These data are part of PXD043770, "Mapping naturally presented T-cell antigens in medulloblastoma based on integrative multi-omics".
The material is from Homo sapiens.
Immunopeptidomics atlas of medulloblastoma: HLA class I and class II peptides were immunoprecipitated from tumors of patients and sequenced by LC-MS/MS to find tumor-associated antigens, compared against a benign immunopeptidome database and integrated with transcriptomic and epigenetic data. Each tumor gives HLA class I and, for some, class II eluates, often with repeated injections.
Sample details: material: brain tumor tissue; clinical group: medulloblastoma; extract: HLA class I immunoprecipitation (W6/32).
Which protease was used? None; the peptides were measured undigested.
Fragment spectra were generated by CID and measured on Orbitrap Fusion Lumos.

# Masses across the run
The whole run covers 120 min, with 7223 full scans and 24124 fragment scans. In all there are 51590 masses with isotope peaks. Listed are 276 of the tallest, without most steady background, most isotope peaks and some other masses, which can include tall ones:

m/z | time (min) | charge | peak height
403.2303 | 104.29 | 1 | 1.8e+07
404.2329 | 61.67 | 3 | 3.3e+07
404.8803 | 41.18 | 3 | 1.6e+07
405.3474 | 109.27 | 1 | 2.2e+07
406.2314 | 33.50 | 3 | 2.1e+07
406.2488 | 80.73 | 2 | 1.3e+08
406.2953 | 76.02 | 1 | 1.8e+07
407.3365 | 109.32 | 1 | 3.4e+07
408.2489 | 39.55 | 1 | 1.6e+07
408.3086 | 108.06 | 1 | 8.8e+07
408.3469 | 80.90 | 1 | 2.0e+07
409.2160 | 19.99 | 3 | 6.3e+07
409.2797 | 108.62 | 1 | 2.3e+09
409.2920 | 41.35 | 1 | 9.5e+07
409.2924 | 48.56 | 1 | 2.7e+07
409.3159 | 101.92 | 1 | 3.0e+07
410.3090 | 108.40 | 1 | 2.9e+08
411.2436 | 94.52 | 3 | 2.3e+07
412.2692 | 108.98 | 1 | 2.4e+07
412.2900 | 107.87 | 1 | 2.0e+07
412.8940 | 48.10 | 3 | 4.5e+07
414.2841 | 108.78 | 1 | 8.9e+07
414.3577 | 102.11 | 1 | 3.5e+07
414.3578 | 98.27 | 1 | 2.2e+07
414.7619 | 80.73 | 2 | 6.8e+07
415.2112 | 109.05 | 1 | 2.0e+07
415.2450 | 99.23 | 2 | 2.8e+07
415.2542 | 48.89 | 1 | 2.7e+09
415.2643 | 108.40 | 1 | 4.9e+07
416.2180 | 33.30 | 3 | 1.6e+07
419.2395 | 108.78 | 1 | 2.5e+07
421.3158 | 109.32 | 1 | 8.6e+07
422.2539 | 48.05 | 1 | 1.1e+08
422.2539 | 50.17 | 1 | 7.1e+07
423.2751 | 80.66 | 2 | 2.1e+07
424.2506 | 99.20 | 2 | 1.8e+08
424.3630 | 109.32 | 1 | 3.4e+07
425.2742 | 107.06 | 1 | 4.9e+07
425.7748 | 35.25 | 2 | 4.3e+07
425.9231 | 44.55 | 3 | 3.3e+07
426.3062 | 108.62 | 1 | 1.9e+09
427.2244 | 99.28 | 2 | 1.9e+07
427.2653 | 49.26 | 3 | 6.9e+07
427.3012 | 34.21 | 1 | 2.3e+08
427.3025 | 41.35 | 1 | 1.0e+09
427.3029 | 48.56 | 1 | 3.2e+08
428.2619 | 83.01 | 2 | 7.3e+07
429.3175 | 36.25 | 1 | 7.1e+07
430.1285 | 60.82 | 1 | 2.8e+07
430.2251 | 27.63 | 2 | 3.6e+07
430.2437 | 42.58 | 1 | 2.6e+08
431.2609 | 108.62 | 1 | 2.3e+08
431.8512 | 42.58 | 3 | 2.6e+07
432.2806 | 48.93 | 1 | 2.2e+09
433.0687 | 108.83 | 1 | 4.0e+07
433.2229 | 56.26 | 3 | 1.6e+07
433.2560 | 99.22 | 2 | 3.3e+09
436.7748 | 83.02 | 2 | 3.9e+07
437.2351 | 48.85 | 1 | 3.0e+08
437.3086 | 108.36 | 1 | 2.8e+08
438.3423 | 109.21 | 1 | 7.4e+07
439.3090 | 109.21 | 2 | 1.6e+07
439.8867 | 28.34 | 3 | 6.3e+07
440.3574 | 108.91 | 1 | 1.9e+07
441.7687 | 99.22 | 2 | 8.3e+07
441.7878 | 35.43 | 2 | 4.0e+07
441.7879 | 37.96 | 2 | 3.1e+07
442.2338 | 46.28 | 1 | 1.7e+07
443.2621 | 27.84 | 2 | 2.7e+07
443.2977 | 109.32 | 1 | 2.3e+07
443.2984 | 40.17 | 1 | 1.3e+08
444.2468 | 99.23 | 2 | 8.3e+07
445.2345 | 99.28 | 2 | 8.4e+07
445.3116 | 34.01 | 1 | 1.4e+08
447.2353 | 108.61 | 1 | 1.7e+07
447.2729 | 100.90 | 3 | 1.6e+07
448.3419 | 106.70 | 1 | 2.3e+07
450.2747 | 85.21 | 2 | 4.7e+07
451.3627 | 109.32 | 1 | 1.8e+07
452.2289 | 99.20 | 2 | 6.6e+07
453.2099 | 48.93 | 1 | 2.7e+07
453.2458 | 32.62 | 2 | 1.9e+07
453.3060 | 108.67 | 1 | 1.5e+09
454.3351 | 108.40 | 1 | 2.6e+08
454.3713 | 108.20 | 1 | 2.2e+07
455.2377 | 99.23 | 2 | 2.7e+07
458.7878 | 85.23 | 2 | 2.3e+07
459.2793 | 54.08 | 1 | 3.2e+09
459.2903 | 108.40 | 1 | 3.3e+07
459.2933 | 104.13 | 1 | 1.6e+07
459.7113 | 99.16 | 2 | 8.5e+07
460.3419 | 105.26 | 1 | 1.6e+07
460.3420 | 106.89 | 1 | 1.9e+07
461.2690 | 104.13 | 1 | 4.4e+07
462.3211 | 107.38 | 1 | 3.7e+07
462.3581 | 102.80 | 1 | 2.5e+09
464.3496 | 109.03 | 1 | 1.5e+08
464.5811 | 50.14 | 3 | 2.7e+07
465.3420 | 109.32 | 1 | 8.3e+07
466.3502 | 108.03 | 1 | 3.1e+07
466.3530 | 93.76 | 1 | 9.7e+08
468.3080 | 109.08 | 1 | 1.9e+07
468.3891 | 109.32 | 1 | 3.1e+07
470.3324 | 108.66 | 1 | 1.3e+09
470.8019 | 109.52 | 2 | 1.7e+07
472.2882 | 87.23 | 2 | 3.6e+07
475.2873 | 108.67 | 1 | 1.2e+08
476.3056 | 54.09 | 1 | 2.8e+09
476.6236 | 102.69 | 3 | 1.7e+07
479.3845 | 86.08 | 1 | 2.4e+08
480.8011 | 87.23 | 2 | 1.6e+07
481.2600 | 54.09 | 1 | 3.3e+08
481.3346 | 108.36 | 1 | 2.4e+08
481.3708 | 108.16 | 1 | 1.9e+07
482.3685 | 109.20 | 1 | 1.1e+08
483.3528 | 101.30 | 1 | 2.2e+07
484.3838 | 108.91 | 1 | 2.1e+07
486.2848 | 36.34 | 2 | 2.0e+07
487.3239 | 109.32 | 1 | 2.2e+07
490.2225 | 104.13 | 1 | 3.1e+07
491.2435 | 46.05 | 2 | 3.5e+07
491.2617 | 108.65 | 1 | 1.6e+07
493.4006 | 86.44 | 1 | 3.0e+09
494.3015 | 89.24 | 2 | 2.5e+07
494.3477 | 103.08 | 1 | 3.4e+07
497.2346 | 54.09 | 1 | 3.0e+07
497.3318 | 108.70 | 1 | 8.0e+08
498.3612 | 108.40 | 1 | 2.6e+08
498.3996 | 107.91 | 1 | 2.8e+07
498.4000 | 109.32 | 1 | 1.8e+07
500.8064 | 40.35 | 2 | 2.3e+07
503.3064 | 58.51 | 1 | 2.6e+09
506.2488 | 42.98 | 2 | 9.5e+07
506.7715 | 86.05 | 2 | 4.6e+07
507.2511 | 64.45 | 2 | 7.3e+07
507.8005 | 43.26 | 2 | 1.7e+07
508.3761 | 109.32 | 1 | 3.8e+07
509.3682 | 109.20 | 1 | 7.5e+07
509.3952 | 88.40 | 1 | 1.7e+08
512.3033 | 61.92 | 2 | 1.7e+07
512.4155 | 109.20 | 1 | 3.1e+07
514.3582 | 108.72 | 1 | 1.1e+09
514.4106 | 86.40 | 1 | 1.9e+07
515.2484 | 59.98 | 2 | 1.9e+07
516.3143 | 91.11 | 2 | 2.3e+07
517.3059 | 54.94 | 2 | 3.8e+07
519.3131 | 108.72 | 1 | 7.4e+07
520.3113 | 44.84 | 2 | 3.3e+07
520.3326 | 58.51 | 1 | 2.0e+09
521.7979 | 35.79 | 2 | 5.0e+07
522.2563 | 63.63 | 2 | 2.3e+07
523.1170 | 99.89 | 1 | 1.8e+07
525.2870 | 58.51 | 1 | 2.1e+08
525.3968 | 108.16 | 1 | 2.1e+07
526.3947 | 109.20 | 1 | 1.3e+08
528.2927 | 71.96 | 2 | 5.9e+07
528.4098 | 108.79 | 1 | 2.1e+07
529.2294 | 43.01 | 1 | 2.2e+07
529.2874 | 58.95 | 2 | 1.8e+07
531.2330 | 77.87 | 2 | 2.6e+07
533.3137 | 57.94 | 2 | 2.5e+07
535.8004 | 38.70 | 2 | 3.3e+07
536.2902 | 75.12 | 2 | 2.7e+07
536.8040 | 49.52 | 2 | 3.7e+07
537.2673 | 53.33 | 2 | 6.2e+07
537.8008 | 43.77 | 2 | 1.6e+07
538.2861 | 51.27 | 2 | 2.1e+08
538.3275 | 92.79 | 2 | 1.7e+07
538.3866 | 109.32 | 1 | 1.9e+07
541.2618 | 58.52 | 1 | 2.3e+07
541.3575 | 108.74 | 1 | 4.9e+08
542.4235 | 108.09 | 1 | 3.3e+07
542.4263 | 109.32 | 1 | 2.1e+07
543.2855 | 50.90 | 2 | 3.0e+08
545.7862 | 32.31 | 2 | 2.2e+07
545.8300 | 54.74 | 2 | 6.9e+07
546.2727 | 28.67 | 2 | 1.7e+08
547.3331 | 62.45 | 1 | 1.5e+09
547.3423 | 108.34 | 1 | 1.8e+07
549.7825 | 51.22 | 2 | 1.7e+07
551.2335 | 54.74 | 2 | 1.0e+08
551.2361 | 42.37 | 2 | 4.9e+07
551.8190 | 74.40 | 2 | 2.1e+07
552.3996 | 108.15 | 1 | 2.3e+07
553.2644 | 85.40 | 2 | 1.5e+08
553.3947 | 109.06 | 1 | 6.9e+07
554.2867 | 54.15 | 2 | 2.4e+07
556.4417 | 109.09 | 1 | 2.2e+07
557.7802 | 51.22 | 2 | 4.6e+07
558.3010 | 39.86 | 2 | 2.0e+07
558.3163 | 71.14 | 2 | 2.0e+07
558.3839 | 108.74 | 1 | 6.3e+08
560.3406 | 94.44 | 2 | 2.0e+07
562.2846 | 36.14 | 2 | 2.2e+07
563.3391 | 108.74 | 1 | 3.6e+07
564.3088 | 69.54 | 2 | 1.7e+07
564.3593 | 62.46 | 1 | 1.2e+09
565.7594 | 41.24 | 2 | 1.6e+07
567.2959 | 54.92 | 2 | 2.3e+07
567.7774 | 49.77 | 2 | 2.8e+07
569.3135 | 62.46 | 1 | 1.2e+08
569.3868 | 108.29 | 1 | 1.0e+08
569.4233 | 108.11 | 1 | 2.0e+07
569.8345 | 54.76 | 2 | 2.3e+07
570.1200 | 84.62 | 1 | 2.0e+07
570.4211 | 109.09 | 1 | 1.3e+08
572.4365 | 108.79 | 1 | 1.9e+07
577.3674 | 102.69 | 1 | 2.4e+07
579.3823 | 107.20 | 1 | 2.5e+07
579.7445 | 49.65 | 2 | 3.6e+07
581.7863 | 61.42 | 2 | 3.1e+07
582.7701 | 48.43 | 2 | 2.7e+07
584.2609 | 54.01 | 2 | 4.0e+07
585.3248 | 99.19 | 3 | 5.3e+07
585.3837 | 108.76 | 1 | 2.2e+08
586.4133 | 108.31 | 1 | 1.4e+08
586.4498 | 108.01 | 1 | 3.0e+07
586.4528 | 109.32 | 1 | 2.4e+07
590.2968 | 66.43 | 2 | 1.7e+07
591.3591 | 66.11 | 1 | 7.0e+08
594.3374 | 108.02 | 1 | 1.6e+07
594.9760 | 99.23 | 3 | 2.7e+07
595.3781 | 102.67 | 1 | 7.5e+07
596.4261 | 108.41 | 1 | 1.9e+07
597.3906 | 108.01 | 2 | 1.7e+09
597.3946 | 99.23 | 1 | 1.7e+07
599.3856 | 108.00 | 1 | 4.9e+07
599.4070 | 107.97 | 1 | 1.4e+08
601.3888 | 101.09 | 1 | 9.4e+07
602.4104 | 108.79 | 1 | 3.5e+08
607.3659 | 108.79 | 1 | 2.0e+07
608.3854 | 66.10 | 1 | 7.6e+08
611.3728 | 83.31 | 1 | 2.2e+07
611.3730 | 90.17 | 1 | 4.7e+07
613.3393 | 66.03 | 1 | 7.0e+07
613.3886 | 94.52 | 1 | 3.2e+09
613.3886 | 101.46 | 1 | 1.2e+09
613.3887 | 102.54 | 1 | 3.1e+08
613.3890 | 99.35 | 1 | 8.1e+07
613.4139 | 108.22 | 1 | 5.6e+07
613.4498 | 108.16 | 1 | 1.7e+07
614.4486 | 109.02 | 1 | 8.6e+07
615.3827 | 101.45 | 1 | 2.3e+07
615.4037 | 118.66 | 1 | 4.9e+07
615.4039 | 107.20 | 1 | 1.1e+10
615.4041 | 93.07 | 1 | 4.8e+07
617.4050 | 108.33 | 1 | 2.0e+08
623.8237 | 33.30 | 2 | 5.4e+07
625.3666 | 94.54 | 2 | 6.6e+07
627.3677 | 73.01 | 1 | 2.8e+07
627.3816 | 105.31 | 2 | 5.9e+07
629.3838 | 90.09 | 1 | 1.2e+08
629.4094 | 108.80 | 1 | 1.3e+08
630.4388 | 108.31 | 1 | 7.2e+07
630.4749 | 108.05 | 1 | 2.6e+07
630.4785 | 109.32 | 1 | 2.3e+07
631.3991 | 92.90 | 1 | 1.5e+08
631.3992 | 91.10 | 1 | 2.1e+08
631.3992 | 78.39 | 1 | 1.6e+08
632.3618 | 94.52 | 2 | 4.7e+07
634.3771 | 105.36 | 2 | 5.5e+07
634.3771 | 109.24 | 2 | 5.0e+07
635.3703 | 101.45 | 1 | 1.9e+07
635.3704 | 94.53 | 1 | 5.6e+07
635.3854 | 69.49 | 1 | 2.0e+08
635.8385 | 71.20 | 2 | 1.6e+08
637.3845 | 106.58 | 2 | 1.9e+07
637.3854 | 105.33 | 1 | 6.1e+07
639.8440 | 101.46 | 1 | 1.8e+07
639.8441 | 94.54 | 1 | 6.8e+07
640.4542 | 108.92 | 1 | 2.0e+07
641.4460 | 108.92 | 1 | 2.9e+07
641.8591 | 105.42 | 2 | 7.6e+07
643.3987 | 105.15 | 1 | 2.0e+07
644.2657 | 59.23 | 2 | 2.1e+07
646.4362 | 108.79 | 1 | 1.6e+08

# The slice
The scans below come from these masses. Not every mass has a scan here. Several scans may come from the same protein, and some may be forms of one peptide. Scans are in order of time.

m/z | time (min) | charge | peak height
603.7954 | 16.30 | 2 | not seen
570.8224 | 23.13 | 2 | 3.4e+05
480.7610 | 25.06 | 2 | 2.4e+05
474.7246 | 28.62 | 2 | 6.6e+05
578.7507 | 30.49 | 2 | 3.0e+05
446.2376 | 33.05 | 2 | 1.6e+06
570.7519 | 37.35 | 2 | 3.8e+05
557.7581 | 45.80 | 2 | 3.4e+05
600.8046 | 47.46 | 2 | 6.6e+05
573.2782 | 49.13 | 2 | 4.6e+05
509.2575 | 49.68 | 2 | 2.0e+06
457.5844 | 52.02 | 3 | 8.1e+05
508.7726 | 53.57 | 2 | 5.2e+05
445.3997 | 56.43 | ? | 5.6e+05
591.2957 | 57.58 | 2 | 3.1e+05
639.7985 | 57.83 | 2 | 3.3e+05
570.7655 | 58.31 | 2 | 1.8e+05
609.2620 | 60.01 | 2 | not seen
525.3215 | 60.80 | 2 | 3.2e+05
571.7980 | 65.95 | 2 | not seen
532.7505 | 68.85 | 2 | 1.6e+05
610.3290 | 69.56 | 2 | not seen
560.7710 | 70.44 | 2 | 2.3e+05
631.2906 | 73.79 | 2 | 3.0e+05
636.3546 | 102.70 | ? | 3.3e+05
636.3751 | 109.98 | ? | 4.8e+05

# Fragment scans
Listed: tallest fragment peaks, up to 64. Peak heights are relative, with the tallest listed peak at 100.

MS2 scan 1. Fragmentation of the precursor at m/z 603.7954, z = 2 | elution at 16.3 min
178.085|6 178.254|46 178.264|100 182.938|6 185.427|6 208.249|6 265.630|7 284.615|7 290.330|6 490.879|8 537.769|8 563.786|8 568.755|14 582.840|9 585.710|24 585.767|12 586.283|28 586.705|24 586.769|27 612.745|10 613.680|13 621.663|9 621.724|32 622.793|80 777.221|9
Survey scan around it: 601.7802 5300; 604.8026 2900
Fragment matches: no ion series assigned
Assignment: no reliable match

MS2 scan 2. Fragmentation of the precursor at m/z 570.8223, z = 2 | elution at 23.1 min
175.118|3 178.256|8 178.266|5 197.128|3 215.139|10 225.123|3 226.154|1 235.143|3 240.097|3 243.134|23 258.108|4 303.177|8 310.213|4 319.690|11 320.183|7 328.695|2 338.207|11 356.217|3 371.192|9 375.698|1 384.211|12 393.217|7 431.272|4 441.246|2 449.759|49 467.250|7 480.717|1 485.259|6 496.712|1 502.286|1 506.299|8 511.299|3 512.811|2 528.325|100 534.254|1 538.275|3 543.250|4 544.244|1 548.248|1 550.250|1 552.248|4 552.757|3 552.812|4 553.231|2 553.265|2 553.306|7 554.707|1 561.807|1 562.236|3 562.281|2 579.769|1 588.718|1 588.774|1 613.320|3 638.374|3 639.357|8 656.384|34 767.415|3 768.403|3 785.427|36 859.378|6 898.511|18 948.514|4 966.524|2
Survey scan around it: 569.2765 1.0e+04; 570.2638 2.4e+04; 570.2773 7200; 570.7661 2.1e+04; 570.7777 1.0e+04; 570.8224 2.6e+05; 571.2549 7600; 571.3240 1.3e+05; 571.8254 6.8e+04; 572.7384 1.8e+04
Fragment matches:
m/z 175.118: y1+ +R
m/z 303.177: y2+ +Q
m/z 431.272: y3+ +K
m/z 528.325: y4+ +P
m/z 656.384: y5+ +Q
m/z 328.695: y5++
m/z 785.427: y6+ +E
m/z 393.217: y6++
m/z 898.511: y7+ +I
m/z 449.759: y7++
m/z 506.299: y8++ +I
m/z 243.134: b2+ +EI
m/z 356.217: b3+ +I
m/z 485.259: b4+ +E
m/z 613.320: b5+ +Q
m/z 966.524: b8+ +PKQ
m/z 511.299: y4-NH3+
m/z 639.357: y5-NH3+
m/z 320.183: y5-NH3++
m/z 767.415: y6-H2O+
m/z 768.403: y6-NH3+
m/z 384.211: y6-H2O++
m/z 441.246: y7-NH3++
m/z 225.123: b2-H2O+
m/z 338.207: b3-H2O+
m/z 467.250: b4-H2O+
m/z 948.514: b8-H2O+
m/z 215.139: a2+
m/z 226.154: internal PK
m/z 240.097: internal EQ-H2O
m/z 258.108: internal EQ
m/z 371.192: internal IEQ
Assignment: EIIEQPKQR
How sure: high, 99%
Protein: Transcription factor p65 (RELA, Q04206)

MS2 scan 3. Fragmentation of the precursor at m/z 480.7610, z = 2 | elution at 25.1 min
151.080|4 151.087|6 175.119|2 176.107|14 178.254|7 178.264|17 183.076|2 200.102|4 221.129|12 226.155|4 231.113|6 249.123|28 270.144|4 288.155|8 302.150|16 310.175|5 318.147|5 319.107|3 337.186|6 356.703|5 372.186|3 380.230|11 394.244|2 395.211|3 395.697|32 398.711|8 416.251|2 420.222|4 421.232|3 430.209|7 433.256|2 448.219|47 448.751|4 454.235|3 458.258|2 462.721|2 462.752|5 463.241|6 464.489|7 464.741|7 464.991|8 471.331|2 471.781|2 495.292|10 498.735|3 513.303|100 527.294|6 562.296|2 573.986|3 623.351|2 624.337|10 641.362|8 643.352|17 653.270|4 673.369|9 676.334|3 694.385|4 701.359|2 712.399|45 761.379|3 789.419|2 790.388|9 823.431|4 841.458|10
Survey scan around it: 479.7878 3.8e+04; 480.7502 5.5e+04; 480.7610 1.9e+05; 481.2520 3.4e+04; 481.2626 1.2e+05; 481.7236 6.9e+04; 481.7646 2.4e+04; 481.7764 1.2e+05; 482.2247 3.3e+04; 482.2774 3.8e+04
Fragment matches:
m/z 288.155: y3+ +PAT
m/z 416.251: y4+ +K
m/z 513.303: y5+ +P
m/z 641.362: y6+ +Q
m/z 712.399: y7+ +A
m/z 356.703: y7++
m/z 249.123: b2+ +FT
m/z 448.219: b4+ +AQ
m/z 673.369: b6+ +PK
m/z 337.186: b6++
m/z 841.458: b8+ +PA
m/z 421.232: b8++
m/z 270.144: y3-H2O+
m/z 495.292: y5-H2O+
m/z 623.351: y6-H2O+
m/z 624.337: y6-NH3+
m/z 694.385: y7-H2O+
m/z 398.711: y8-NH3++
m/z 231.113: b2-H2O+
m/z 302.150: b3-H2O+
m/z 430.209: b4-H2O+
m/z 221.129: a2+
m/z 420.222: a4+
m/z 200.102: internal AQ
m/z 226.155: internal PK
m/z 394.244: internal PKPA
Assignment: FTAQPKPAT
How sure: high, 99%
Protein: Sister chromatid cohesion protein PDS5 homolog A (PDS5A, Q29RF7)

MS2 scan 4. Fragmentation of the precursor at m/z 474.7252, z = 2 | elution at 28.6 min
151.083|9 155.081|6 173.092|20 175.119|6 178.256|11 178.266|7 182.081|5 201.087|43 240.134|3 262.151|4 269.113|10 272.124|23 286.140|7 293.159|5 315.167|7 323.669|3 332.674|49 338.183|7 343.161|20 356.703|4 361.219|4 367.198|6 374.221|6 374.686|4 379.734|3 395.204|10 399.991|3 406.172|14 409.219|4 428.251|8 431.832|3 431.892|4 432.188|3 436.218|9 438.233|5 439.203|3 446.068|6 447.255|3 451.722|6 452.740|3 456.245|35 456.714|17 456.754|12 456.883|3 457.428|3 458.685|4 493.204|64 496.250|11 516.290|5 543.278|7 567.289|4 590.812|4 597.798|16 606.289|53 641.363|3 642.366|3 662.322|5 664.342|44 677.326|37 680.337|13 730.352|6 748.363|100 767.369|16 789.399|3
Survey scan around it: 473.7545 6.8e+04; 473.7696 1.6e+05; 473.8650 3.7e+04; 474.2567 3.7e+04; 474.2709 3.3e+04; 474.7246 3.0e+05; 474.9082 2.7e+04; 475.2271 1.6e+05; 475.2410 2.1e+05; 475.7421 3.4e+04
Fragment matches:
m/z 182.081: y1+ +Y
m/z 269.113: y2+ +S
m/z 406.172: y3+ +H
m/z 493.204: y4+ +S
m/z 606.289: y5+ +L
m/z 677.326: y6+ +A
m/z 748.363: y7+ +A
m/z 374.686: y7++
m/z 439.203: y8++ +E
m/z 201.087: b2+ +AE
m/z 272.124: b3+ +A
m/z 343.161: b4+ +A
m/z 456.245: b5+ +L
m/z 543.278: b6+ +S
m/z 680.337: b7+ +H
m/z 767.369: b8+ +S
m/z 730.352: y7-H2O+
m/z 438.233: b5-H2O+
m/z 662.322: b7-H2O+
m/z 173.092: a2+
m/z 315.167: a4+
m/z 428.251: a5+
m/z 338.183: internal LSH
m/z 409.219: internal ALSH
Assignment: AEAALSHSY
How sure: high, 99%
Protein: Cyclin-dependent kinase 18 (CDK18, Q07002)

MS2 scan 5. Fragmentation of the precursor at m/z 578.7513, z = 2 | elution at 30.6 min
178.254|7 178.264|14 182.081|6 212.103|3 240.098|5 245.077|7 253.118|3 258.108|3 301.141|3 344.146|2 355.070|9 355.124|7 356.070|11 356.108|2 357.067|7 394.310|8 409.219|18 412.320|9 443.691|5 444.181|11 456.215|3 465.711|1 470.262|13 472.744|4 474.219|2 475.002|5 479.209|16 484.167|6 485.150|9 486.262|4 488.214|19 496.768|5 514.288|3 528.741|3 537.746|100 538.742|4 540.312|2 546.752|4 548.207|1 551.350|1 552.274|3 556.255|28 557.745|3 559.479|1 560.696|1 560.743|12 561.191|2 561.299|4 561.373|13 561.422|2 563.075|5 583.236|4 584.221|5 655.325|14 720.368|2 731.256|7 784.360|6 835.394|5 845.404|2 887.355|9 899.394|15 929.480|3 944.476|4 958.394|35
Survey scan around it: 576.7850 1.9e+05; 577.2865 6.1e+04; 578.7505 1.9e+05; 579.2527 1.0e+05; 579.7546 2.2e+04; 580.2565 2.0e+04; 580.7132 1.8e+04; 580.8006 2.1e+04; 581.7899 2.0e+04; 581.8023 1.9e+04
Fragment matches:
m/z 182.081: y1+ +Y
m/z 253.118: y2+ +A
m/z 409.219: y3+ +R
m/z 556.255: y4+ +M(+15.99)
m/z 655.325: y5+ +V
m/z 784.360: y6+ +E
m/z 899.394: y7+ +D
m/z 258.108: b2+ +QE
m/z 488.214: b8++
m/z 720.368: y6-CH4SO+
m/z 835.394: y7-CH4SO+
m/z 240.098: b2-H2O+
m/z 355.124: b3-H2O+
m/z 356.108: b3-NH3+
m/z 484.167: b4-H2O+
m/z 485.150: b4-NH3+
m/z 583.236: b5-H2O+
m/z 584.221: b5-NH3+
m/z 731.256: b6-NH3+
m/z 887.355: b7-NH3+
m/z 443.691: b7-H2O++
m/z 444.181: b7-NH3++
m/z 958.394: b8-NH3+
m/z 479.209: b8-H2O++
m/z 546.752: prec-CH4SO++
m/z 245.077: internal ED
m/z 344.146: internal DEV
Assignment: QEDEVM(+15.99)RAY
How sure: high, 99%
Protein: Actin-related protein 2/3 complex subunit 3 (ARPC3, O15145)

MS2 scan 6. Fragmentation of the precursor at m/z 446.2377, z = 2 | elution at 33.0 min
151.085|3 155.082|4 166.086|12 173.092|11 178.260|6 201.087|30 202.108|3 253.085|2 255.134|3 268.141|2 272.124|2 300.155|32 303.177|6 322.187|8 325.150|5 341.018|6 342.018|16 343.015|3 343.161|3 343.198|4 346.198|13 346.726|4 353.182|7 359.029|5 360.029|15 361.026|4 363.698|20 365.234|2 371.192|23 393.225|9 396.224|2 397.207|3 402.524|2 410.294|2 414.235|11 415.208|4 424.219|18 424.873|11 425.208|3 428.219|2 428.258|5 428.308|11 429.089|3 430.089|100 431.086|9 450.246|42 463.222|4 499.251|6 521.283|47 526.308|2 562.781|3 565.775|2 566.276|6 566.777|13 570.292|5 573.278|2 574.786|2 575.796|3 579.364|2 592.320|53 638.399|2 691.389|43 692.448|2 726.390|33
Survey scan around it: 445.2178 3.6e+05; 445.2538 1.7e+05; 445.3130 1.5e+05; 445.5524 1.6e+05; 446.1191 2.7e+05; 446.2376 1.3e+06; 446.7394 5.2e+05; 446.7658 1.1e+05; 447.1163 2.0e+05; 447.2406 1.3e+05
Fragment matches:
m/z 166.086: y1+ +F
m/z 322.187: y2+ +R
m/z 393.225: y3+ +A
m/z 450.246: y4+ +G
m/z 521.283: y5+ +A
m/z 592.320: y6+ +A
m/z 691.389: y7+ +V
m/z 346.198: y7++
m/z 201.087: b2+ +AE
m/z 300.155: b3+ +V
m/z 371.192: b4+ +A
m/z 499.251: b6+ +AG
m/z 570.292: b7+ +A
m/z 726.390: b8+ +R
m/z 363.698: b8++
m/z 353.182: b4-H2O+
m/z 424.219: b5-H2O+
m/z 173.092: a2+
m/z 343.198: a4+
Assignment: AEVAAGARF
How sure: high, 99%
Protein: Periaxin (PRX, Q9BXM0)

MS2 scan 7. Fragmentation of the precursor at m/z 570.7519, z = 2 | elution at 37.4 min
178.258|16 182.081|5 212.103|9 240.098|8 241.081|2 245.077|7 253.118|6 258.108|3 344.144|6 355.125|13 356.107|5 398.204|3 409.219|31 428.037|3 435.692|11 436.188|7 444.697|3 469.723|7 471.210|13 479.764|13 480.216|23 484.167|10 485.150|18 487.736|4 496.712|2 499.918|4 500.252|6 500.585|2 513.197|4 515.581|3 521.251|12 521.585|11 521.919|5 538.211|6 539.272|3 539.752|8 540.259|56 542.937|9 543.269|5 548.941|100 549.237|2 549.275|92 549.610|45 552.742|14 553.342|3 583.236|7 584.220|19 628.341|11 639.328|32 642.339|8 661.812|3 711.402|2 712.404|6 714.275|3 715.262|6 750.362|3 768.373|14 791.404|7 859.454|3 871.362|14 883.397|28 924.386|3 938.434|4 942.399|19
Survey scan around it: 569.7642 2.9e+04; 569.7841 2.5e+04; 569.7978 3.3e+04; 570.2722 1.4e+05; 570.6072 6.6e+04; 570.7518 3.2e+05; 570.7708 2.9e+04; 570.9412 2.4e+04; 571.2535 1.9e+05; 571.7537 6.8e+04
Relative to scan 5, this peptide measures about 16.00 Da lighter. The peaks in common include scan 5's b2+, y1+, y2+ and y3+. Shifted by that mass, divided by the ion's charge: that scan's b8++ to 480.216, y4+ to 540.259, y5+ to 639.328, y6+ to 768.373, y7+ to 883.397.
Fragment matches:
m/z 182.081: y1+ +Y
m/z 253.118: y2+ +A
m/z 409.219: y3+ +R
m/z 540.259: y4+ +M
m/z 639.328: y5+ +V
m/z 768.373: y6+ +E
m/z 883.397: y7+ +D
m/z 258.108: b2+ +QE
m/z 444.697: b7++
m/z 480.216: b8++ +A
m/z 750.362: y6-H2O+
m/z 240.098: b2-H2O+
m/z 241.081: b2-NH3+
m/z 355.125: b3-H2O+
m/z 356.107: b3-NH3+
m/z 484.167: b4-H2O+
m/z 485.150: b4-NH3+
m/z 583.236: b5-H2O+
m/z 584.220: b5-NH3+
m/z 714.275: b6-H2O+
m/z 715.262: b6-NH3+
m/z 871.362: b7-NH3+
m/z 435.692: b7-H2O++
m/z 436.188: b7-NH3++
m/z 942.399: b8-NH3+
m/z 471.210: b8-H2O++
m/z 245.077: internal ED
m/z 344.144: internal DEV
Assignment: QEDEVMRAY
How sure: high, 99%
Protein: Actin-related protein 2/3 complex subunit 3 (ARPC3, O15145)

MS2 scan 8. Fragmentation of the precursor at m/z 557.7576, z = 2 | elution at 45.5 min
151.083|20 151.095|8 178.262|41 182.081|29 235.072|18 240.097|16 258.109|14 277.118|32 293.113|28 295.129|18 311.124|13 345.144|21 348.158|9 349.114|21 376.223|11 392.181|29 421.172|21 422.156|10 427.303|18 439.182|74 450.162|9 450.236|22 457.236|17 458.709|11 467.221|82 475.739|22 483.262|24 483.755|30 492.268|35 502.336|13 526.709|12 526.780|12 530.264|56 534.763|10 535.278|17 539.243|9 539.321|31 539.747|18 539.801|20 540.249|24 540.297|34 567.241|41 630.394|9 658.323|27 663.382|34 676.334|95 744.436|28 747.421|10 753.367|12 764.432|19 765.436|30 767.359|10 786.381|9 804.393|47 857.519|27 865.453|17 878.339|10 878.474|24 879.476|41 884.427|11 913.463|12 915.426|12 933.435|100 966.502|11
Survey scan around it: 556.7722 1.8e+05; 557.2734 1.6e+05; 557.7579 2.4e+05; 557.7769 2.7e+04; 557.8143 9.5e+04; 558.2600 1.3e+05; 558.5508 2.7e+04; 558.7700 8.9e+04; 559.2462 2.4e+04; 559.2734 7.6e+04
Fragment matches:
m/z 182.081: y1+ +Y
m/z 311.124: y2+ +E
m/z 439.182: y3+ +Q
m/z 567.241: y4+ +Q
m/z 767.359: y6+ +SL
m/z 348.158: b3+ +VM(+15.99)T
m/z 676.334: b6+ +SLQ
m/z 804.393: b7+ +Q
m/z 933.435: b8+ +E
m/z 293.113: y2-H2O+
m/z 421.172: y3-H2O+
m/z 422.156: y3-NH3+
m/z 530.264: b5-H2O+
m/z 658.323: b6-H2O+
m/z 786.381: b7-H2O+
m/z 915.426: b8-H2O+
Assignment: VM(+15.99)TSLQQEY
How sure: high, 99%
Protein: Focal adhesion kinase 1 (PTK2, Q05397)

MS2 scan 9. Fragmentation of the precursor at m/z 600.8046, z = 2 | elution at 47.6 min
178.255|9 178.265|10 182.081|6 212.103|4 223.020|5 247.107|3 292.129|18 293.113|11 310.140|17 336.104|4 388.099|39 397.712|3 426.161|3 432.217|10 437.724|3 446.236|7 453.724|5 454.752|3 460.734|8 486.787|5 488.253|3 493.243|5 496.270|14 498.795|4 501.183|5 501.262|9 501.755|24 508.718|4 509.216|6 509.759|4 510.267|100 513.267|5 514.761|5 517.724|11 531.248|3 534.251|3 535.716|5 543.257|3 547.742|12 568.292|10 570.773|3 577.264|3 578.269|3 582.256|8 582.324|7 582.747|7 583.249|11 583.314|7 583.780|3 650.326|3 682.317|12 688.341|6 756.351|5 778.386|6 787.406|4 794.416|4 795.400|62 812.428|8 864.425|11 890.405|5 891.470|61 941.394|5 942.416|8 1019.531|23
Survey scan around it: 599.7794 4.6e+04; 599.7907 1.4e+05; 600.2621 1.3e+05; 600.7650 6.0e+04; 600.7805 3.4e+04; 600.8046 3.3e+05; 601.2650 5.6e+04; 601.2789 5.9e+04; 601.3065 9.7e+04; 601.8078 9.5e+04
Fragment matches:
m/z 182.081: y1+ +Y
m/z 310.140: y2+ +Q
m/z 688.341: y5+ +HQI
m/z 787.406: y6+ +V
m/z 513.267: b5+
m/z 650.326: b6+ +H
m/z 778.386: b7+ +Q
m/z 891.470: b8+ +I
m/z 446.236: b8++
m/z 1019.531: b9+ +Q
m/z 510.267: b9++
m/z 292.129: y2-H2O+
m/z 293.113: y2-NH3+
m/z 534.251: y4-NH3+
m/z 437.724: b8-NH3++
m/z 501.262: b9-H2O++
m/z 501.755: b9-NH3++
Assignment: GENLVHQIQY
How sure: high, 99%
Protein: Scavenger receptor cysteine-rich type 1 protein M130 (CD163, Q86VB7)

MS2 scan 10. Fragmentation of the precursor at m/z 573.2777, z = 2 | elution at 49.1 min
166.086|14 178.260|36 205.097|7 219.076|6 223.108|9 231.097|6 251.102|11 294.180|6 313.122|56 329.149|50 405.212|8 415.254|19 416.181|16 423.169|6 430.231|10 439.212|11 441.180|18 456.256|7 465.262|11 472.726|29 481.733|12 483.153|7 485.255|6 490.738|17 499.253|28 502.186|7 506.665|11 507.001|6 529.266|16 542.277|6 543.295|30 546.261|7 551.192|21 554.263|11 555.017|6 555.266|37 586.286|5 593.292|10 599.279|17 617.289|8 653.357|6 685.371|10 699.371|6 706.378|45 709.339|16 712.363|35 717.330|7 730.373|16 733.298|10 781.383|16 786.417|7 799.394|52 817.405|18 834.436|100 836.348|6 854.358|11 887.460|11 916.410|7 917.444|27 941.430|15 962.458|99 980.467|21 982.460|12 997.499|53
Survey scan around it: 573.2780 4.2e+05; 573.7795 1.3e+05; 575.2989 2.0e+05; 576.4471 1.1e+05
Fragment matches:
m/z 166.086: y1+ +F
m/z 329.149: y2+ +Y
m/z 416.181: y3+ +S
m/z 529.266: y4+ +I
m/z 685.371: y5+ +R
m/z 786.417: y6+ +T
m/z 887.460: y7+ +T
m/z 617.289: b5+
m/z 730.373: b6+ +I
m/z 817.405: b7+ +S
m/z 980.467: b8+ +Y
m/z 490.738: b8++
m/z 599.279: b5-H2O+
m/z 712.363: b6-H2O+
m/z 799.394: b7-H2O+
m/z 962.458: b8-H2O+
m/z 481.733: b8-H2O++
m/z 231.097: a2+
Assignment: EETTRISYF
How sure: high, 99%
Protein: Thioredoxin-like protein 1 (TXNL1, O43396)

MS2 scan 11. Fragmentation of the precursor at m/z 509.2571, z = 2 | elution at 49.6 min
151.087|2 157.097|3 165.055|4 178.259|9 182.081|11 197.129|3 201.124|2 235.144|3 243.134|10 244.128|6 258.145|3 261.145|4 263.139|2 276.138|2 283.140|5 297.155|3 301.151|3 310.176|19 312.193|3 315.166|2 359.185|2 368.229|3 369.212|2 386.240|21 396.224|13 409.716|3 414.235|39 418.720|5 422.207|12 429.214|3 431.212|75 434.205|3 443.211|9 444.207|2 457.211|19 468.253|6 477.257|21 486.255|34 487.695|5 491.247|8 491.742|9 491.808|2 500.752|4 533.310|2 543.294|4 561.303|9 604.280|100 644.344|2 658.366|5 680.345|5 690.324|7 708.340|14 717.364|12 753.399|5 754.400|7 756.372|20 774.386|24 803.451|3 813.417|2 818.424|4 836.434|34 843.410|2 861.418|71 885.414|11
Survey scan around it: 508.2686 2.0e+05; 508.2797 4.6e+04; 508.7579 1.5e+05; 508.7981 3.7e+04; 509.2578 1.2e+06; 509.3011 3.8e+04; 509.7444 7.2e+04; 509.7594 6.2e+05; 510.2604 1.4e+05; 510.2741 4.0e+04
Fragment matches:
m/z 182.081: y1+ +Y
m/z 310.176: y2+ +K
m/z 457.211: y3+ +M(+15.99)
m/z 604.280: y4+ +F
m/z 717.364: y5+ +I
m/z 359.185: y5++
m/z 774.386: y6+ +G
m/z 861.418: y7+ +S
m/z 431.212: y7++
m/z 157.097: b2+ +GV
m/z 244.128: b3+ +S
m/z 301.151: b4+ +G
m/z 414.235: b5+ +I
m/z 561.303: b6+ +F
m/z 708.340: b7+ +M(+15.99)
m/z 836.434: b8+ +K
m/z 418.720: b8++
m/z 843.410: y7-H2O+
m/z 422.207: y7-H2O++
m/z 283.140: b4-H2O+
m/z 396.224: b5-H2O+
m/z 543.294: b6-H2O+
m/z 644.344: b7-CH4SO+
m/z 690.324: b7-H2O+
m/z 818.424: b8-H2O+
m/z 409.716: b8-H2O++
m/z 386.240: a5+
m/z 533.310: a6+
m/z 680.345: a7+
m/z 477.257: prec-CH4SO++
m/z 258.145: internal SGI
m/z 276.138: internal M(+15.99)K
Assignment: GVSGIFM(+15.99)KY
How sure: high, 99%
Protein: Endoplasmic reticulum-Golgi intermediate compartment protein 2 (ERGIC2, Q96RQ1)

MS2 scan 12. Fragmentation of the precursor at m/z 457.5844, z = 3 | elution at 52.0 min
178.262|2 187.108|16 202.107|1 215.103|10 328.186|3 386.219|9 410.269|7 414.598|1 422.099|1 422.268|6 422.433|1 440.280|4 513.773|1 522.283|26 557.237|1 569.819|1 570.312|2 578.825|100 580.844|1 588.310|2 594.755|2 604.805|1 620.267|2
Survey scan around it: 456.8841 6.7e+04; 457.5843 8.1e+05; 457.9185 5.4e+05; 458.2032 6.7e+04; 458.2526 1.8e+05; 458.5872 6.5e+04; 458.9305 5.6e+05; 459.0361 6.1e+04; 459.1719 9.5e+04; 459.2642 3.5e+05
Fragment matches:
m/z 588.310: y5+
m/z 522.283: y9++
m/z 578.825: y10++ +I
m/z 386.219: y10+++
m/z 215.103: b2+ +DV
m/z 328.186: b3+ +I
m/z 513.773: y9-NH3++
m/z 569.819: y10-H2O++
m/z 570.312: y10-NH3++
m/z 187.108: a2+
Assignment: DVIGRIENGERL
How sure: fairly high, 90%
Protein: Focal adhesion kinase 1 (PTK2, Q05397)

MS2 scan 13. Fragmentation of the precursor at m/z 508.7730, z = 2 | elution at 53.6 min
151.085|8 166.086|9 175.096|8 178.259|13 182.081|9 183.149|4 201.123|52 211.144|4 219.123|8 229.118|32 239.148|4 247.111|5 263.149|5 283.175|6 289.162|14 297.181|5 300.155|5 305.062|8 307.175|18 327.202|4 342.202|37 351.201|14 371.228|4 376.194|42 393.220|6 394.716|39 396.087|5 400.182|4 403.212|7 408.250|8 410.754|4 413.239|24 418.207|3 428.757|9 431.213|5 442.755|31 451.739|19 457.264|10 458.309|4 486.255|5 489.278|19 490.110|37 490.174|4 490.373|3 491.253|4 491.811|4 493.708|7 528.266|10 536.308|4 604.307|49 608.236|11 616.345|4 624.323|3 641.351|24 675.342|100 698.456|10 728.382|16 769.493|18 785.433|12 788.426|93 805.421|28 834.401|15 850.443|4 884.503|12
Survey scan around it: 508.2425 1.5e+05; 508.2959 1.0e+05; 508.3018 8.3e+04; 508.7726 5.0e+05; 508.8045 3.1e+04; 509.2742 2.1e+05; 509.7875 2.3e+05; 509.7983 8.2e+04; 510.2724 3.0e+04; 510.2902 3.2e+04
Fragment matches:
m/z 289.162: y2+ +NR
m/z 376.194: y3+ +S
m/z 489.278: y4+ +I
m/z 604.307: y5+ +D
m/z 675.342: y6+ +A
m/z 788.426: y7+ +I
m/z 394.716: y7++
m/z 229.118: b2+ +DI
m/z 342.202: b3+ +I
m/z 413.239: b4+ +A
m/z 528.266: b5+ +D
m/z 641.351: b6+ +I
m/z 728.382: b7+ +S
m/z 201.123: a2+
m/z 300.155: internal IAD
Assignment: DIIADISNR
How sure: high, 99%
Protein: Scinderin (SCIN, Q9Y6U3)

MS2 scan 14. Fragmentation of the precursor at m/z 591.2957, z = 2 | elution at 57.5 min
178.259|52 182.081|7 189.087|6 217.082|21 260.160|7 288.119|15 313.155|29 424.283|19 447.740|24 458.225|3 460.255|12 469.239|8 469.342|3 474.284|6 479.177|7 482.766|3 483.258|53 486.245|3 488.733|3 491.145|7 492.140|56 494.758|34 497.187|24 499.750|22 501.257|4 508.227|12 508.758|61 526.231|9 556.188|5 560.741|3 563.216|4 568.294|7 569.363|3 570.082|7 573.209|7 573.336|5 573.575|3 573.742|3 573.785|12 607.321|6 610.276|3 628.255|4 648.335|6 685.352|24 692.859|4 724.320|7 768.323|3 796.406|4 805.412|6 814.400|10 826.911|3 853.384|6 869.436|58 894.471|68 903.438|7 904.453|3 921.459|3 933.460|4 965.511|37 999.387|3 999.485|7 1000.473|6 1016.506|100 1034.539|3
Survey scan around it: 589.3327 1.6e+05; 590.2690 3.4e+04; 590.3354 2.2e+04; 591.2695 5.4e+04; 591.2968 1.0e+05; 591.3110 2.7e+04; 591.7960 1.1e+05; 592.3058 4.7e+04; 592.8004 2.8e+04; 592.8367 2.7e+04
Fragment matches:
m/z 313.155: y2+ +FF
m/z 894.471: y7+
m/z 447.740: y7++
m/z 965.511: y8+ +A
m/z 483.258: y8++
m/z 217.082: b2+ +SE
m/z 288.119: b3+ +A
m/z 628.255: b6+ +PNE
m/z 869.436: b8+ +KL
m/z 1016.506: b9+ +F
m/z 508.758: b9++
m/z 999.485: b9-NH3+
m/z 499.750: b9-H2O++
m/z 189.087: a2+
m/z 469.239: internal PNEK
Assignment: SEAPNEKLFF
How sure: high, 99%
Protein: Ribosome biogenesis protein NOP53 (NOP53, Q9NZM5)

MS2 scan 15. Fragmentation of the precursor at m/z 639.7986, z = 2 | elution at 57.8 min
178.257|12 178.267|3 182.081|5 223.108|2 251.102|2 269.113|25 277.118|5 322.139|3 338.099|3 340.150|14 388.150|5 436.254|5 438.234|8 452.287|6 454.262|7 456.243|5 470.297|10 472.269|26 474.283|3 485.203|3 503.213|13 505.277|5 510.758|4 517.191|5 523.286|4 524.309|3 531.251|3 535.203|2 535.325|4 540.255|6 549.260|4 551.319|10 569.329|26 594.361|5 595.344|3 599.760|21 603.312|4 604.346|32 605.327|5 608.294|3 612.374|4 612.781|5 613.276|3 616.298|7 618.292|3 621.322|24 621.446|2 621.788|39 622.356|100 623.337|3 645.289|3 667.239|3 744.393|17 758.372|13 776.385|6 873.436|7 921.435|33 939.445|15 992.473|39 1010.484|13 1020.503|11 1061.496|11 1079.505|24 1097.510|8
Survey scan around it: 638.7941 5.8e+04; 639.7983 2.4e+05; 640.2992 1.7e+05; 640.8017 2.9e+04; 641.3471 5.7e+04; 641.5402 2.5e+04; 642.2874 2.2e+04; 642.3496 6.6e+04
Fragment matches:
m/z 182.081: y1+ +Y
m/z 269.113: y2+ +S
m/z 340.150: y3+ +A
m/z 503.213: y4+ +Y
m/z 616.298: y5+ +L
m/z 744.393: y6+ +K
m/z 873.436: y7+ +E
m/z 1020.503: y8+ +F
m/z 510.758: y8++
m/z 535.203: b4+
m/z 776.385: b6+ +KL
m/z 939.445: b7+ +Y
m/z 1010.484: b8+ +A
m/z 1097.510: b9+ +S
m/z 549.260: b9++
m/z 251.102: y2-H2O+
m/z 322.139: y3-H2O+
m/z 485.203: y4-H2O+
m/z 388.150: b3-H2O+
m/z 517.191: b4-H2O+
m/z 645.289: b5-H2O+
m/z 758.372: b6-H2O+
m/z 921.435: b7-H2O+
m/z 992.473: b8-H2O+
m/z 1079.505: b9-H2O+
m/z 540.255: b9-H2O++
m/z 277.118: internal EF
Assignment: EEFEKLYASY
How sure: high, 99%
Protein: Ribonucleoside-diphosphate reductase large subunit (RRM1, P23921)

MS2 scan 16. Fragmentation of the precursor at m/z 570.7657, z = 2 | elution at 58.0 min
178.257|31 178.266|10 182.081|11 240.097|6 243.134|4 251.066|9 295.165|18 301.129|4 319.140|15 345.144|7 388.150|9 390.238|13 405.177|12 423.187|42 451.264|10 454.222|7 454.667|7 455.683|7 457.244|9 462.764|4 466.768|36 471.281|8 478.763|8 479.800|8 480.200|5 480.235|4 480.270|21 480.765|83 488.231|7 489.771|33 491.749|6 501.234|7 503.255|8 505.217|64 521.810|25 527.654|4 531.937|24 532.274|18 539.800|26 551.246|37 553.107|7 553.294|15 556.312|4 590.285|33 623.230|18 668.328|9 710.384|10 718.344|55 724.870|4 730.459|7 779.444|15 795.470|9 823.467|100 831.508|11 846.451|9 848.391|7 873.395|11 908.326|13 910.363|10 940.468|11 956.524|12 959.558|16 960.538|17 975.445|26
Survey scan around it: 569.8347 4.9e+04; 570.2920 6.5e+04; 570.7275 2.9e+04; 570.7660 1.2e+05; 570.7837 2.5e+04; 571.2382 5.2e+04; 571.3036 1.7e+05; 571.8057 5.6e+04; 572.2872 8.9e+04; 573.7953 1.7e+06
Fragment matches:
m/z 423.187: y3+ +EQF
m/z 551.246: y4+ +Q
m/z 243.134: b2+ +LE
m/z 590.285: b5+ +SM(+15.99)I
m/z 718.344: b6+ +Q
m/z 975.445: b8+ +EQ
m/z 405.177: y3-H2O+
Assignment: LESM(+15.99)IQEQF
How sure: high, 99%
Protein: Alpha-adducin (ADD1, P35611)

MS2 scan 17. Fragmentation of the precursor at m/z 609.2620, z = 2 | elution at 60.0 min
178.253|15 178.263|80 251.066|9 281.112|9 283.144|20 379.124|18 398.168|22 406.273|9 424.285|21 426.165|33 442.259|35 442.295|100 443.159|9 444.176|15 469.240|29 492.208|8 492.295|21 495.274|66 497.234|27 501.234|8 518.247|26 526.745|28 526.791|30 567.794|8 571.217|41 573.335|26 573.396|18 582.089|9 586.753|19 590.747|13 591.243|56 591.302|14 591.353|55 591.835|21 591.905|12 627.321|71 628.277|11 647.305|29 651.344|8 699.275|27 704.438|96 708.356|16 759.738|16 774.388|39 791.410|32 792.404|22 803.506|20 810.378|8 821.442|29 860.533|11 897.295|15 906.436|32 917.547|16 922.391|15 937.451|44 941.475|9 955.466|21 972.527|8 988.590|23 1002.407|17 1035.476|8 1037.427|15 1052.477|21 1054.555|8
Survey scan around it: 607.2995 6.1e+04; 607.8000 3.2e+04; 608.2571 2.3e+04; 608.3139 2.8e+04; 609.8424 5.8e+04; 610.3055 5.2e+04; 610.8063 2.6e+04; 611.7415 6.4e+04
Fragment matches:
m/z 443.159: y3+ +M(+15.99)NY
m/z 571.217: y4+ +Q
m/z 699.275: y5+ +Q
m/z 647.305: b5+
m/z 922.391: b7+ +QM(+15.99)
m/z 501.234: b4-H2O+
Assignment: EEFLQQM(+15.99)NY
How sure: fairly high, 90%
Protein: Scinderin (SCIN, Q9Y6U3)

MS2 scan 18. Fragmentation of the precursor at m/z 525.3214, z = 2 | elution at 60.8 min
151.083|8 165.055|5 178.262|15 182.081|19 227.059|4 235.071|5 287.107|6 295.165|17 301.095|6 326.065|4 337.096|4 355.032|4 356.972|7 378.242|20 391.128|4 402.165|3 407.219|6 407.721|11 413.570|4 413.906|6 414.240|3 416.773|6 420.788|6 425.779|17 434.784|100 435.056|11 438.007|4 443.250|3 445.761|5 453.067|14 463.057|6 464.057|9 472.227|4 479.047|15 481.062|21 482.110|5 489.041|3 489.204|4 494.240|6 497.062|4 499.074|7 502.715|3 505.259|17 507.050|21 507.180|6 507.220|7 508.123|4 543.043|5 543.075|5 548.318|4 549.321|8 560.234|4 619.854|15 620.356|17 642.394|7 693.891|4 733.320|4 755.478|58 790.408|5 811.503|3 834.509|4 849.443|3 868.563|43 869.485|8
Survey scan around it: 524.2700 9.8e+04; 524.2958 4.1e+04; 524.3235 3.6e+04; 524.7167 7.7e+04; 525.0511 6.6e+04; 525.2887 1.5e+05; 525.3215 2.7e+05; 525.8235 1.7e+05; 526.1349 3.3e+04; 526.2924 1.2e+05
Fragment matches:
m/z 182.081: y1+ +Y
m/z 295.165: y2+ +L
m/z 642.394: b6+
m/z 755.478: b7+ +I
m/z 378.242: b7++
m/z 868.563: b8+ +L
m/z 434.784: b8++
m/z 425.779: b8-H2O++
Assignment: LGKKNTILY
How sure: low, 60%
Could also be: RIASTLLLY (very low, 15%); something else (very low, 25%)
Protein: Olfactory receptor 8D1 (OR8D1, Q8WZ84), if the peptide is right

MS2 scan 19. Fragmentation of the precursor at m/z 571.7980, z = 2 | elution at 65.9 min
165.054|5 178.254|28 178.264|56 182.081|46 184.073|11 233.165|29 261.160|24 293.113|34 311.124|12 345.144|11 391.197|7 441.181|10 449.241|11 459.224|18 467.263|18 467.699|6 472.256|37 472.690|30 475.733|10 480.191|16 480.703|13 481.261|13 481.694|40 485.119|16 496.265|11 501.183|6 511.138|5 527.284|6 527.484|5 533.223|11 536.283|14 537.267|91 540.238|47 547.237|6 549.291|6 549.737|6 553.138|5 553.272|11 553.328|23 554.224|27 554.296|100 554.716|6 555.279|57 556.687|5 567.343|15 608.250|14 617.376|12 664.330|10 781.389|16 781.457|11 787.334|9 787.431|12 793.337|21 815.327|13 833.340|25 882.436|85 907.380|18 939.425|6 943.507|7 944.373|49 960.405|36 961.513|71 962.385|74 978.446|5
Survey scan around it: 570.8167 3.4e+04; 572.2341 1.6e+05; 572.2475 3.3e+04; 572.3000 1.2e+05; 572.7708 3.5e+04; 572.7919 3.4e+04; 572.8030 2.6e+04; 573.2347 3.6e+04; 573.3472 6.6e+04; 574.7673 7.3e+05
Fragment matches:
m/z 182.081: y1+ +Y
m/z 345.144: y2+ +Y
m/z 781.389: y6+
m/z 391.197: y6++
m/z 882.436: y7+ +T
m/z 261.160: b2+ +FL
m/z 449.241: b4+ +TS
m/z 961.513: b8+
m/z 481.261: b8++
m/z 943.507: b8-H2O+
m/z 472.256: b8-H2O++
m/z 233.165: a2+
Assignment: FLTSVHLYY
How sure: high, 99%
Protein: Ribonuclease 3 (DROSHA, Q9NRR4)
Likely interfering peptide: SLSTFQQM(+15.99)W (2+), giving y3+ 480.191, y4+ 608.250, b6+ 664.330, b8+ 939.425

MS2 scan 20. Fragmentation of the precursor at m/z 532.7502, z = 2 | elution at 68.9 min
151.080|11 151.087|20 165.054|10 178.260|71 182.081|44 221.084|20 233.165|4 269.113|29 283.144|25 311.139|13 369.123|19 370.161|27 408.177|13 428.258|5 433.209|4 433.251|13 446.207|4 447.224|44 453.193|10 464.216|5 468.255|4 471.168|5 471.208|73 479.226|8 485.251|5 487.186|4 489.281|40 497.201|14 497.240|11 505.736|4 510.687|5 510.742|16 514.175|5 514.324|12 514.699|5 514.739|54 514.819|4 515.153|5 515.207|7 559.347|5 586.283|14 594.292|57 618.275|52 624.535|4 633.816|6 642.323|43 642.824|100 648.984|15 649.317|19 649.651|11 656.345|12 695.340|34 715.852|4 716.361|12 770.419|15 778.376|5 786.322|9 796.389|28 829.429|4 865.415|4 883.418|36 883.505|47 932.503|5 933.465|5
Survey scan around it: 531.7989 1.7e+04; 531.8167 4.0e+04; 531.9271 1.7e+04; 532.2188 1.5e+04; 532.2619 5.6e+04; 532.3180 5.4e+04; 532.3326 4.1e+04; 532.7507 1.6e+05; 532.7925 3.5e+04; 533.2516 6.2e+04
Fragment matches:
m/z 182.081: y1+ +Y
m/z 269.113: y2+ +S
m/z 370.161: y3+ +T
m/z 471.208: y4+ +T
m/z 618.275: y5+ +F
m/z 447.224: b4+
m/z 594.292: b5+ +F
m/z 695.340: b6+ +T
m/z 796.389: b7+ +T
m/z 883.418: b8+ +S
m/z 453.193: y4-H2O+
m/z 778.376: b7-H2O+
m/z 865.415: b8-H2O+
m/z 233.165: a2+
Assignment: FIGEFTTSY
How sure: high, 99%
Protein: Copine-8 (CPNE8, Q86YQ8) (or a close relative)

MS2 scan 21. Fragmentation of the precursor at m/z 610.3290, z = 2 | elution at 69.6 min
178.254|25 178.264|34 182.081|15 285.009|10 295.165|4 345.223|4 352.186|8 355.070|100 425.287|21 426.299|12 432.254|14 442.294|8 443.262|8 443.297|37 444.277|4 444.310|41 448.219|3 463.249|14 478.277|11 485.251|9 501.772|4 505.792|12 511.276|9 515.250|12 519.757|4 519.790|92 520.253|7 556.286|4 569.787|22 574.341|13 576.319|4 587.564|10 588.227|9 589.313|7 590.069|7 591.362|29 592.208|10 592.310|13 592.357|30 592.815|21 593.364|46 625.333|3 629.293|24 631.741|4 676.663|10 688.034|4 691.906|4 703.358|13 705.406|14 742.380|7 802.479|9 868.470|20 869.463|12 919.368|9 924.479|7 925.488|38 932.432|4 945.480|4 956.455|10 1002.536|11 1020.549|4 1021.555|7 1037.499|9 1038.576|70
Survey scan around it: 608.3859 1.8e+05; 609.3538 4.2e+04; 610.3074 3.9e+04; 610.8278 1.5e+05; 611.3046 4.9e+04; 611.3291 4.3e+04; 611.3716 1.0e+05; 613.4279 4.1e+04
Fragment matches:
m/z 182.081: y1+ +Y
m/z 295.165: y2+ +L
m/z 352.186: y3+ +G
m/z 515.250: y4+ +Y
m/z 629.293: y5+ +N
m/z 742.380: y6+ +L
m/z 478.277: b4+
m/z 591.362: b5+ +L
m/z 705.406: b6+ +N
m/z 868.470: b7+ +Y
m/z 925.488: b8+ +G
m/z 463.249: b8++
m/z 1038.576: b9+ +L
m/z 519.790: b9++
m/z 1021.555: b9-NH3+
m/z 511.276: b9-NH3++
m/z 448.219: internal LNYG
Assignment: HNLLLNYGLY
How sure: high, 99%
Protein: Histone deacetylase 2 (HDAC2, Q92769) (or a close relative)

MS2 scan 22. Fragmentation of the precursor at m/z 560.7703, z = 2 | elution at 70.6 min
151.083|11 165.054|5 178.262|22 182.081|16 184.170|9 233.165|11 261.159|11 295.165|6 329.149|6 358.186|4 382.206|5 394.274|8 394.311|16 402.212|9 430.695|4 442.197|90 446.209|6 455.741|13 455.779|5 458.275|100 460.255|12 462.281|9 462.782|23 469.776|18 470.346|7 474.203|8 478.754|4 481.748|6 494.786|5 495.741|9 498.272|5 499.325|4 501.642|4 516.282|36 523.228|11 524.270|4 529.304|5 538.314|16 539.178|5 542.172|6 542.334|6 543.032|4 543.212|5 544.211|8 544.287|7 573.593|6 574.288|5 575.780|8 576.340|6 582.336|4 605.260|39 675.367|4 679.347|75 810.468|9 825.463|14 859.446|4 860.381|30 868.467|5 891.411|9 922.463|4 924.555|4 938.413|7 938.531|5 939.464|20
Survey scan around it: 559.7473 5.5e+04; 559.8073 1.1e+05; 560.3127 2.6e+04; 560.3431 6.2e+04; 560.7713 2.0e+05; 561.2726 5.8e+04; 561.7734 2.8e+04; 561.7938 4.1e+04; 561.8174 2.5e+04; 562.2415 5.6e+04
Fragment matches:
m/z 182.081: y1+ +Y
m/z 442.197: y3+ +PY
m/z 605.260: y4+ +Y
m/z 860.381: y7+ +PSA
m/z 261.159: b2+ +FI
m/z 516.282: b5+ +PSA
m/z 679.347: b6+ +Y
m/z 939.464: b8+ +PY
m/z 498.272: b5-H2O+
m/z 233.165: a2+
Assignment: FIPSAYPYY
How sure: high, 99%
Protein: Dolichyl-diphosphooligosaccharide--protein glycosyltransferase 48 kDa subunit (DDOST, P39656)

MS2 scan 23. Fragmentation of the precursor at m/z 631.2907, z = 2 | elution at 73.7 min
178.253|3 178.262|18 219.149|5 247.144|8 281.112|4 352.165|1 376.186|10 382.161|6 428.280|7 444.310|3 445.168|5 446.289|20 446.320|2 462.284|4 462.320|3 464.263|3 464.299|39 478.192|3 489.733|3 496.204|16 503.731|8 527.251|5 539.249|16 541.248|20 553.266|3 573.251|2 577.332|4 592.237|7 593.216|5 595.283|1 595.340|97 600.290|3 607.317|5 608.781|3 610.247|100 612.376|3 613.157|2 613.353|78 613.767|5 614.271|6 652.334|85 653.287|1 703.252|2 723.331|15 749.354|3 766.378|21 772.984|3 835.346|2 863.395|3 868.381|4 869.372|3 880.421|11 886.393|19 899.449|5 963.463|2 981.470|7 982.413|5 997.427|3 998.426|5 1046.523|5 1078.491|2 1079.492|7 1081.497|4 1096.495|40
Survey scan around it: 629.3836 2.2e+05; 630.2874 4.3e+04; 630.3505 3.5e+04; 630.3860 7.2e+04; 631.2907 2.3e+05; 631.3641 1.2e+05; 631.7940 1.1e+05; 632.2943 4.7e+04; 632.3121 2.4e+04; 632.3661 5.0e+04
Fragment matches:
m/z 281.112: y2+ +DF
m/z 382.161: y3+ +T
m/z 496.204: y4+ +N
m/z 610.247: y5+ +N
m/z 723.331: y6+ +I
m/z 886.393: y7+ +Y
m/z 247.144: b2+ +VF
m/z 376.186: b3+ +E
m/z 539.249: b4+ +Y
m/z 652.334: b5+ +I
m/z 766.378: b6+ +N
m/z 880.421: b7+ +N
m/z 981.470: b8+ +T
m/z 1096.495: b9+ +D
m/z 478.192: y4-H2O+
m/z 592.237: y5-H2O+
m/z 593.216: y5-NH3+
m/z 868.381: y7-H2O+
m/z 869.372: y7-NH3+
m/z 997.427: y8-H2O+
m/z 749.354: b6-NH3+
m/z 863.395: b7-NH3+
m/z 963.463: b8-H2O+
m/z 1078.491: b9-H2O+
m/z 219.149: a2+
m/z 445.168: internal NNTD
m/z 553.266: internal FEYI
Assignment: VFEYINNTDF
How sure: high, 99%
Protein: Casein kinase II subunit alpha' (CSNK2A2, P19784)

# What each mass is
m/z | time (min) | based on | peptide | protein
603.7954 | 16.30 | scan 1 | unknown | -
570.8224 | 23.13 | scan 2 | EIIEQPKQR | RELA
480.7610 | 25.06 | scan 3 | FTAQPKPAT | PDS5A
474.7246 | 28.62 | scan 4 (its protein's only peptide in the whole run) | AEAALSHSY | CDK18 (rests on one peptide)
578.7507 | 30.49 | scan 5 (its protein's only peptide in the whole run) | QEDEVM(+15.99)RAY | ARPC3 (rests on one peptide)
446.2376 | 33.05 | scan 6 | AEVAAGARF | PRX
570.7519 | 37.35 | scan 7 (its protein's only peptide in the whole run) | QEDEVMRAY | ARPC3 (rests on one peptide)
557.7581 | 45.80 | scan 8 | VM(+15.99)TSLQQEY | PTK2
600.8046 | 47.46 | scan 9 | GENLVHQIQY | CD163
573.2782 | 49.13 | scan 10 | EETTRISYF | TXNL1
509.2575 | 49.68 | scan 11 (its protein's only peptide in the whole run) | GVSGIFM(+15.99)KY | ERGIC2 (rests on one peptide)
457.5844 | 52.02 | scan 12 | DVIGRIENGERL | PTK2
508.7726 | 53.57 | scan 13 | DIIADISNR | SCIN
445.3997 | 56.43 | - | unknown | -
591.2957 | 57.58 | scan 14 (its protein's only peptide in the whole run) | SEAPNEKLFF | NOP53 (rests on one peptide)
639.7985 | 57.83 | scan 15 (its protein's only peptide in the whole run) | EEFEKLYASY | RRM1 (rests on one peptide)
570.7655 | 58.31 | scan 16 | LESM(+15.99)IQEQF | ADD1
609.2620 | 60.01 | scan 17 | EEFLQQM(+15.99)NY | SCIN
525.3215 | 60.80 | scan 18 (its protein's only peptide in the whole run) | LGKKNTILY (uncertain) | OR8D1, if the peptide is right (rests on one peptide)
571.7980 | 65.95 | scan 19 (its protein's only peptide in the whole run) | FLTSVHLYY | DROSHA (rests on one peptide)
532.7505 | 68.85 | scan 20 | FIGEFTTSY | CPNE8 (or a close relative)
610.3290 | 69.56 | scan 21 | HNLLLNYGLY | HDAC2 (or a close relative)
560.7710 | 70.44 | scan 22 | FIPSAYPYY | DDOST
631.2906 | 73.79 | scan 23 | VFEYINNTDF | CSNK2A2
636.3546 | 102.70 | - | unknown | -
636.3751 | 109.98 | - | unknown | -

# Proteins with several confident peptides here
- Scans 8 and 12: 2 peptides of Focal adhesion kinase 1 (PTK2, Q05397). These scans cover residues 630-641 and 1008-1016 of its 1052 residues.
- Scans 13 and 17: 2 peptides of Scinderin (SCIN, Q9Y6U3). These scans cover residues 238-246 and 314-322 of its 715 residues.